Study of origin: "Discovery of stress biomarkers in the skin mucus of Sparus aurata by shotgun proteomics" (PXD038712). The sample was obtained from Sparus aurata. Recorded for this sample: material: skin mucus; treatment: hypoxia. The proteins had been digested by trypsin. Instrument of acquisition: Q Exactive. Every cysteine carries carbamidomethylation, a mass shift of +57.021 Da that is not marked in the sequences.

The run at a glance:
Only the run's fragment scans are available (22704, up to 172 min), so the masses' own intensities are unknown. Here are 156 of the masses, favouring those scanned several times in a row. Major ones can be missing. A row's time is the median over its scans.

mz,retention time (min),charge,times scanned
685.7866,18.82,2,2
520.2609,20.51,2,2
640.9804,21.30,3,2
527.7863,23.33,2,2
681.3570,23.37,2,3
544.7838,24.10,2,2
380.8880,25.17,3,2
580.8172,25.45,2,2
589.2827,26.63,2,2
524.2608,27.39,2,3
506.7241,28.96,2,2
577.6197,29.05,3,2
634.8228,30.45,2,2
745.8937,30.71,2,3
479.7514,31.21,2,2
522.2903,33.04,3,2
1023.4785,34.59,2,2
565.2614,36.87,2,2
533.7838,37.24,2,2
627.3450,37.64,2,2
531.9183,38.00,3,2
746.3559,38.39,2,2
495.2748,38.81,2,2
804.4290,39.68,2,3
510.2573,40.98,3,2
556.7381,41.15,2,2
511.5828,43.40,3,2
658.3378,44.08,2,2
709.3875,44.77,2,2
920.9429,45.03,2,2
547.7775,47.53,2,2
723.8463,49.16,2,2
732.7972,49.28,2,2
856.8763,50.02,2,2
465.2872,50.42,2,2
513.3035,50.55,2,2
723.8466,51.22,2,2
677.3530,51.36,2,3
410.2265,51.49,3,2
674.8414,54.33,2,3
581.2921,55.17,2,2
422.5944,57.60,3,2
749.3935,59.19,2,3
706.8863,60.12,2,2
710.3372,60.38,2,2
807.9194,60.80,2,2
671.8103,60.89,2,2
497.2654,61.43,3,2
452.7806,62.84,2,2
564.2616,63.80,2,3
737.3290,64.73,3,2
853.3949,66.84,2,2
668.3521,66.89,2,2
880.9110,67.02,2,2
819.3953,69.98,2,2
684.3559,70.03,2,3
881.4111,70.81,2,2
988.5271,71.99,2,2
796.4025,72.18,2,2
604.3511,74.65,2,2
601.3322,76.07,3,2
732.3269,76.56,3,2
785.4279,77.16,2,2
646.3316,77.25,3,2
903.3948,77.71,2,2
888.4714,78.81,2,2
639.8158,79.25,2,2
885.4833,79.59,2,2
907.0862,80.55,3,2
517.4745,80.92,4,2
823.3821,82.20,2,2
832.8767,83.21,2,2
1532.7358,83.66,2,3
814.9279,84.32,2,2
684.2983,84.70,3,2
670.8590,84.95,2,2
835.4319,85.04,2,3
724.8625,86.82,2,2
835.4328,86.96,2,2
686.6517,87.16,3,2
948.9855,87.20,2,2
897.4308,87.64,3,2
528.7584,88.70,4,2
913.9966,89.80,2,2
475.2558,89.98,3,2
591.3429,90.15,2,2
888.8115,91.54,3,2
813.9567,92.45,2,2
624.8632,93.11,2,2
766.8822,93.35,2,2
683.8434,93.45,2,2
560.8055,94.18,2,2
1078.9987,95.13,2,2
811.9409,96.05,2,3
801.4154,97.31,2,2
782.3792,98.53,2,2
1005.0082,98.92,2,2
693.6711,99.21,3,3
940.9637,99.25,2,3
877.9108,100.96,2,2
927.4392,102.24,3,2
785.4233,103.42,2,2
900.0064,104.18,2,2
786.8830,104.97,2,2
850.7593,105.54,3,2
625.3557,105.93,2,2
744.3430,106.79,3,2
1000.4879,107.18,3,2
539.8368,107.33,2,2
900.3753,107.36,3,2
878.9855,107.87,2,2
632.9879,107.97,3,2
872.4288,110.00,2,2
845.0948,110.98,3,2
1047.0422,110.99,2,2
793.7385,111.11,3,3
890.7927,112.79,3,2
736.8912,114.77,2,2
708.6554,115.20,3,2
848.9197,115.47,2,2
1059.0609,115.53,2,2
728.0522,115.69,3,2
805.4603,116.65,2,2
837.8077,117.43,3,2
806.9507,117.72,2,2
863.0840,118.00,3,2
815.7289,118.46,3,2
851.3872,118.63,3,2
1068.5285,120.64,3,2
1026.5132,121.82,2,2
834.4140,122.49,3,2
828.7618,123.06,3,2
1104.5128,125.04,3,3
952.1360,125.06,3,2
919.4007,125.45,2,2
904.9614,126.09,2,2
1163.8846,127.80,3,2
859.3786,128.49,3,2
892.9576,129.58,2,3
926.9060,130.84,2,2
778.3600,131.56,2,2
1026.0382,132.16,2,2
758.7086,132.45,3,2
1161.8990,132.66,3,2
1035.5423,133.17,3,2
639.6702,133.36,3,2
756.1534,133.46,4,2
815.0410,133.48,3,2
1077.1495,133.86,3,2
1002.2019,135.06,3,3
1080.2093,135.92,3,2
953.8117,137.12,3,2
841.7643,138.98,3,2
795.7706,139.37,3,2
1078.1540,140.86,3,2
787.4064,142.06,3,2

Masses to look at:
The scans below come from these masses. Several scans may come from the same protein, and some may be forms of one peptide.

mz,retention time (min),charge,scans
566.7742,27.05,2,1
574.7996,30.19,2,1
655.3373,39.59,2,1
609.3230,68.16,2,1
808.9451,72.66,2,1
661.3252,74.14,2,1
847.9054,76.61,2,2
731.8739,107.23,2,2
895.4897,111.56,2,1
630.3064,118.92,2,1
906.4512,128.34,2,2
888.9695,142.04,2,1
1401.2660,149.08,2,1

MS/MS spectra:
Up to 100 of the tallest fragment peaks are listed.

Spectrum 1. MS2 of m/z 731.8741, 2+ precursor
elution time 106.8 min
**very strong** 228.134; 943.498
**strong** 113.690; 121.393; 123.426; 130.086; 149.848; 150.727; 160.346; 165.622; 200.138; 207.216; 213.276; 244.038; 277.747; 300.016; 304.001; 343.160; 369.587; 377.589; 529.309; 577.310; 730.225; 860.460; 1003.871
Top hit: NLDIM(ox)VTMSPLGR (confidence 90%)
Source protein: Echotoxin-2-like (LOC115571285, A0A671XIL3)
Identified fragments:
  529.309 y5
  860.460 y8
  228.134 b2
  343.160 b3
  943.498 y9-CH4SO
  200.138 a2

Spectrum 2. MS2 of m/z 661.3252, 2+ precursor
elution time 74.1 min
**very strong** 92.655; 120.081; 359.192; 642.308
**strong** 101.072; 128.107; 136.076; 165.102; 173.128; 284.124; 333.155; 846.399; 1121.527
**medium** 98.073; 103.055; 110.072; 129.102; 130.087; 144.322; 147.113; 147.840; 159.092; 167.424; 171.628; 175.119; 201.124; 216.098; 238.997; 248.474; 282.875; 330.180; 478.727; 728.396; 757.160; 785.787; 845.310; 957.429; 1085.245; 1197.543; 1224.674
Top hit: VTFQGFPGEPDK (confidence 90%)
Source protein: Aminoacyl tRNA synthetase complex interacting multifunctional protein 1a (AIMP1, A0A671WZG6)
Identified fragments:
  147.113 y1
  359.192 y3
  642.308 y6
  846.399 y8
  1121.527 y10
  201.124 b2
  129.102 y1-H2O
  130.087 y1-NH3
  957.429 y9-NH3
  478.727 y9-H2O++
  330.180 b3-H2O
  173.128 a2
  284.124 internal PGE
  333.155 internal FQG
  101.072 Q immonium
  120.081 F immonium

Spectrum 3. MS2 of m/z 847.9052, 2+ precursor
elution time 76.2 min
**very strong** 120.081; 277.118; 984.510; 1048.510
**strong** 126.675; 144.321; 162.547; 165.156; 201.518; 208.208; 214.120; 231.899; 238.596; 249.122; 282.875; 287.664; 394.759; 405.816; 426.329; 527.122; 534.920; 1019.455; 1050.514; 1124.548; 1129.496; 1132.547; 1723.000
Top hit: not identified

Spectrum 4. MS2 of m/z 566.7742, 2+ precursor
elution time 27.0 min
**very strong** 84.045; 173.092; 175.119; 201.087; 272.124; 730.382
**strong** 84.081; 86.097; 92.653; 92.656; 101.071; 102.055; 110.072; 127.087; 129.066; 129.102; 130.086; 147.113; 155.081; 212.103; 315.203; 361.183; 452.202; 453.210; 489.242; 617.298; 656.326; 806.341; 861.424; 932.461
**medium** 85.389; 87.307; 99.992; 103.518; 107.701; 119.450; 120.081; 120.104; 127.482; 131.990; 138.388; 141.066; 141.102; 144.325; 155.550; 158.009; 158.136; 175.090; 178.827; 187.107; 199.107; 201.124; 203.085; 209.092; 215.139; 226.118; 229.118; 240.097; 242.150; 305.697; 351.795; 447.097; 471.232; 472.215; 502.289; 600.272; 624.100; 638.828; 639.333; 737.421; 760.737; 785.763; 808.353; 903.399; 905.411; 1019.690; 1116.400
Top hit: AEAMLQQADR (confidence 99%)
Source protein: Plastin-3 (PLS3, A0A671X3I5)
Identified fragments:
  175.119 y1
  361.183 y3
  489.242 y4
  617.298 y5
  730.382 y6
  861.424 y7
  932.461 y8
  201.087 b2
  272.124 b3
  471.232 y4-H2O
  472.215 y4-NH3
  600.272 y5-NH3
  173.092 a2
  175.090 internal AM-CO
  203.085 internal AM
  242.150 internal LQ
  84.045 E-H2O immonium
  86.097 L/I immonium
  101.071 Q immonium
  102.055 E immonium

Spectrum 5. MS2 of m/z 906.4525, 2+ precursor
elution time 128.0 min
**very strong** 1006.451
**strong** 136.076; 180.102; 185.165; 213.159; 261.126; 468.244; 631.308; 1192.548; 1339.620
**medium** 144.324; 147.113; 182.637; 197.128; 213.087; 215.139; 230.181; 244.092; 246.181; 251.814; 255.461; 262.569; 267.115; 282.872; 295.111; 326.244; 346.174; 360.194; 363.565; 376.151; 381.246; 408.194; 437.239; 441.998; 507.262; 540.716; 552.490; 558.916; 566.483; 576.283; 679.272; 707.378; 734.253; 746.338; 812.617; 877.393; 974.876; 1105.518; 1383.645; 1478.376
Top hit: LVIM(ox)FSVPYDYGTYK (confidence 99%)
Source protein: Echotoxin-2-like (LOC115571285, A0A671XIL3)
Identified fragments:
  147.113 y1
  468.244 y4
  631.308 y5
  746.338 y6
  1006.451 y8
  1105.518 y9
  1192.548 y10
  1339.620 y11
  213.159 b2
  326.244 b3
  707.378 b6
  185.165 a2
  197.128 internal VP
  261.126 internal IM(ox)
  267.115 internal M(ox)F-CO
  295.111 internal M(ox)F
  360.194 internal VIM(ox)
  376.151 internal PYD
  408.194 internal IM(ox)F
  507.262 internal VIM(ox)F
  136.076 Y immonium

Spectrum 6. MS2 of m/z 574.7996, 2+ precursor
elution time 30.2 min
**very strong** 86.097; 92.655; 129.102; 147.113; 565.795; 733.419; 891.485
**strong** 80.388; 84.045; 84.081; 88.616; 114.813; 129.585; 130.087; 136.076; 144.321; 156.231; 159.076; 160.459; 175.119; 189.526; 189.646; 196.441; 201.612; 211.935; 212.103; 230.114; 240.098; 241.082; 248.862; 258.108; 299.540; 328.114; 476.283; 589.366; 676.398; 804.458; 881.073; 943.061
Top hit: QESAGSLSTIR (confidence 99%)
Source protein: Neurobeachin (LRBA, A0A671U652)
Identified fragments:
  175.119 y1
  476.283 y4
  589.366 y5
  676.398 y6
  733.419 y7
  804.458 y8
  891.485 y9
  258.108 b2
  240.098 b2-H2O
  241.082 b2-NH3
  328.114 b3-NH3
  230.114 a2
  565.795 precursor-H2O++
  159.076 internal SA
  84.045 E-H2O immonium
  86.097 L/I immonium

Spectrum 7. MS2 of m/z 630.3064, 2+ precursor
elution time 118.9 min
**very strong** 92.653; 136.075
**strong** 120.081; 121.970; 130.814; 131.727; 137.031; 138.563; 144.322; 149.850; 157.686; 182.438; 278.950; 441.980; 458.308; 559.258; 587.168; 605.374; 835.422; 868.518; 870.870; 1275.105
Top hit: GGYFDDFGIIR (confidence 90%)
Source protein: Glucose-6-phosphate 1-dehydrogenase (G6PD, A0A671W2T6)
Identified fragments:
  458.308 y4
  605.374 y5
  835.422 y7
  120.081 F immonium
  136.075 Y immonium

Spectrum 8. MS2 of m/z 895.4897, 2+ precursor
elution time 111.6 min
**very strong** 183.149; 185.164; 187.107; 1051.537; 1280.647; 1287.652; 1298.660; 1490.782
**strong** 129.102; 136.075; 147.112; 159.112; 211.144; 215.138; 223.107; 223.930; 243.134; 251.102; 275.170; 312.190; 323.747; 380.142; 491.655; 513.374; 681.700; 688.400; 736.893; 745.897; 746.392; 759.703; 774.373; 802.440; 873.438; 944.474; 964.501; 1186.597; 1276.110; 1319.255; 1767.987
Top hit: SVIPLTQSFEAQLTQK (confidence 99%)
Source protein: Apolipoprotein A-IV (LOC115578371, A0A671Z2I7)
Identified fragments:
  147.112 y1
  275.170 y2
  688.400 y6
  964.501 y8
  1051.537 y9
  1280.647 y11
  1490.782 y13
  745.897 y13++
  802.440 y14++
  187.107 b2
  129.102 y1-H2O
  736.893 y13-H2O++
  159.112 a2
  312.190 internal PLT
  746.392 y13++ isotope
Probable second peptide in the scan: LEYVTELAVQADDGLR (2+, m/z 896.46): b2 243.134, y7 774.373, y8 873.438, y9 944.474, y11 1186.597, y12 1287.652

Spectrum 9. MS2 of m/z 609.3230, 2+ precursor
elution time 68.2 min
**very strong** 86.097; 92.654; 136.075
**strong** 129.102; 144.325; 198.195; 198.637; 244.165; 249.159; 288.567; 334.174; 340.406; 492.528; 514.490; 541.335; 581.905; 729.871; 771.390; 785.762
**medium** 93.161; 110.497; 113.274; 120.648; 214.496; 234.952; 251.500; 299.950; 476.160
Top hit: LGYLDDPTVPK (confidence 90%)
Source protein: Glucose-6-phosphate 1-dehydrogenase (G6PD, A0A671W2T6)
Identified fragments:
  244.165 y2
  541.335 y5
  771.390 y7
  334.174 b3
  129.102 y1-H2O
  86.097 L/I immonium
  136.075 Y immonium

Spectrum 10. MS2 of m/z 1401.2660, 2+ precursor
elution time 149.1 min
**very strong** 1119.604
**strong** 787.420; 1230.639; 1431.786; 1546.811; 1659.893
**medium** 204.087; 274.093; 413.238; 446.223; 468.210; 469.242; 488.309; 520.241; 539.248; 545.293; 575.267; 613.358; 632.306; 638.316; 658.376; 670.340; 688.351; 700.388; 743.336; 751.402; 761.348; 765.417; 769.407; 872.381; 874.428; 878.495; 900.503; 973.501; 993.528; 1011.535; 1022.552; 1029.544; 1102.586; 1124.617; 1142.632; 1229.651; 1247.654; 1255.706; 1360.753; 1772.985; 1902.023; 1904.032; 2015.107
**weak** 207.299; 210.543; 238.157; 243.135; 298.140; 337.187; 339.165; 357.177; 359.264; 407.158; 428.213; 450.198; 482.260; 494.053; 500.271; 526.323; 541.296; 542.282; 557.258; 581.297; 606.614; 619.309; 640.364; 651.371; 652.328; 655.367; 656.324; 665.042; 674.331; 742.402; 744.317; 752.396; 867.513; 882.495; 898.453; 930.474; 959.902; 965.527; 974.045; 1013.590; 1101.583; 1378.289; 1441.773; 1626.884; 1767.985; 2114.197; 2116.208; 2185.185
Top hit: EISSSLAVLELIDAIQPGSINYELVK (confidence 99%)
Source protein: Plastin-3 (PLS3, A0A671X3I5)
Identified fragments:
  359.264 y3
  488.309 y4
  651.371 y5
  765.417 y6
  878.495 y7
  965.527 y8
  1022.552 y9
  1119.604 y10
  1247.654 y11
  1360.753 y12
  1431.786 y13
  1546.811 y14
  1659.893 y15
  1772.985 y16
  1902.023 y17
  2015.107 y18
  2114.197 y19
  2185.185 y20
  243.135 b2
  688.351 b7
  787.420 b8
  900.503 b9
  1029.544 b10
  1142.632 b11
  1255.706 b12
  1441.773 b14
  1101.583 y10-H2O
  1102.586 y10-NH3
  1229.651 y11-H2O
  1230.639 y11-NH3
  670.340 b7-H2O
  769.407 b8-H2O
  882.495 b9-H2O
  1011.535 b10-H2O
  1124.617 b11-H2O
  407.158 internal NYE
  413.238 internal AVLE
  428.213 internal DAIQ
  469.242 internal PGSIN
  520.241 internal INYE
  632.306 internal PGSINY

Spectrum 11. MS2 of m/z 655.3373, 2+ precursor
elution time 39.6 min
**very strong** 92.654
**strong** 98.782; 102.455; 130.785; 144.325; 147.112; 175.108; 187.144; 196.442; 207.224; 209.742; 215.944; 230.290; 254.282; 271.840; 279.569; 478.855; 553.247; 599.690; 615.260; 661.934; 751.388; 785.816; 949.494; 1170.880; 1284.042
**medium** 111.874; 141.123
Top hit: TTGTPTQEFISK (confidence 90%)
Source protein: mitogen-activated protein kinase (MAPK12, A0A671TJZ0)
Identified fragments:
  147.112 y1
  751.388 y6
  949.494 y8
  175.108 a2

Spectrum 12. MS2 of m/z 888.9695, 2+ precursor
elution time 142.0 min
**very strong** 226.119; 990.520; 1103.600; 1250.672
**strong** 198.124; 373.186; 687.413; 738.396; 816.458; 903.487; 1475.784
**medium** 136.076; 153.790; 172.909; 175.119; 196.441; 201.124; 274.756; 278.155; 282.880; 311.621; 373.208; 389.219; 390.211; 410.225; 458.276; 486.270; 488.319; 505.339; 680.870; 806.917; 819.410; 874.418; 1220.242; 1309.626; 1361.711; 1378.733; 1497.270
Top hit: LGMPQFLSSEAQSLLR (confidence 99%)
Source protein: non-specific serine/threonine protein kinase (RPS6KA3, A0A671X6R3)
Identified fragments:
  175.119 y1
  488.319 y4
  687.413 y6
  816.458 y7
  903.487 y8
  990.520 y9
  1103.600 y10
  1250.672 y11
  1378.733 y12
  1475.784 y13
  738.396 y13++
  1361.711 y12-NH3
  680.870 y12-H2O++
  198.124 internal PQ-CO
  201.124 internal LS
  226.119 internal PQ
  373.186 internal PQF
  389.219 internal QFL
  486.270 internal PQFL

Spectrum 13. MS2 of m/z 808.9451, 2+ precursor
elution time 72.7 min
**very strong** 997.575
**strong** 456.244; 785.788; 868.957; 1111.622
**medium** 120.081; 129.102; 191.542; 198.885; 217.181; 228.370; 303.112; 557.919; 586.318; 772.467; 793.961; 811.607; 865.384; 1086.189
Top hit: VFSTANPQAVSVLQR (confidence 60%)
Source protein: mitogen-activated protein kinase (MAPK12, A0A671TJZ0), if the peptide is right
Identified fragments:
  772.467 y7
  997.575 y9
  1111.622 y10
  120.081 F immonium

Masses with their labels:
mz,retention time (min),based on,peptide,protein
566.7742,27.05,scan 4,AEAMLQQADR,PLS3
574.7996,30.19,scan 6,QESAGSLSTIR,LRBA
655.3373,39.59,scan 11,TTGTPTQEFISK,MAPK12
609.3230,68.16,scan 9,LGYLDDPTVPK,G6PD
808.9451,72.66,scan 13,VFSTANPQAVSVLQR (uncertain),"MAPK12, if the peptide is right"
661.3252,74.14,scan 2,VTFQGFPGEPDK,AIMP1
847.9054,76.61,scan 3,unassigned,-
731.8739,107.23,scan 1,NLDIM(ox)VTMSPLGR,Echotoxin-2-like (A0A671XIL3)
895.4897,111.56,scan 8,SVIPLTQSFEAQLTQK,Apolipoprotein A-IV (A0A671Z2I7)
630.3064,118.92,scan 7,GGYFDDFGIIR,G6PD
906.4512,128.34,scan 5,LVIM(ox)FSVPYDYGTYK,Echotoxin-2-like (A0A671XIL3)
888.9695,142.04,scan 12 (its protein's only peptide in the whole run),LGMPQFLSSEAQSLLR,RPS6KA3 (rests on one peptide)
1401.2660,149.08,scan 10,EISSSLAVLELIDAIQPGSINYELVK,PLS3

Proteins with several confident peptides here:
- Scans 1 and 5: 2 peptides of Echotoxin-2-like (LOC115571285, A0A671XIL3). These scans cover residues 90-104 and 151-163 of its 184 residues.
- Scans 4 and 10: 2 peptides of Plastin-3 (PLS3, A0A671X3I5). These scans cover residues 336-345 and 547-572 of its 630 residues.
- Scans 7 and 9: 2 peptides of Glucose-6-phosphate 1-dehydrogenase (G6PD, A0A671W2T6). These scans cover residues 274-284 and 347-357 of its 542 residues.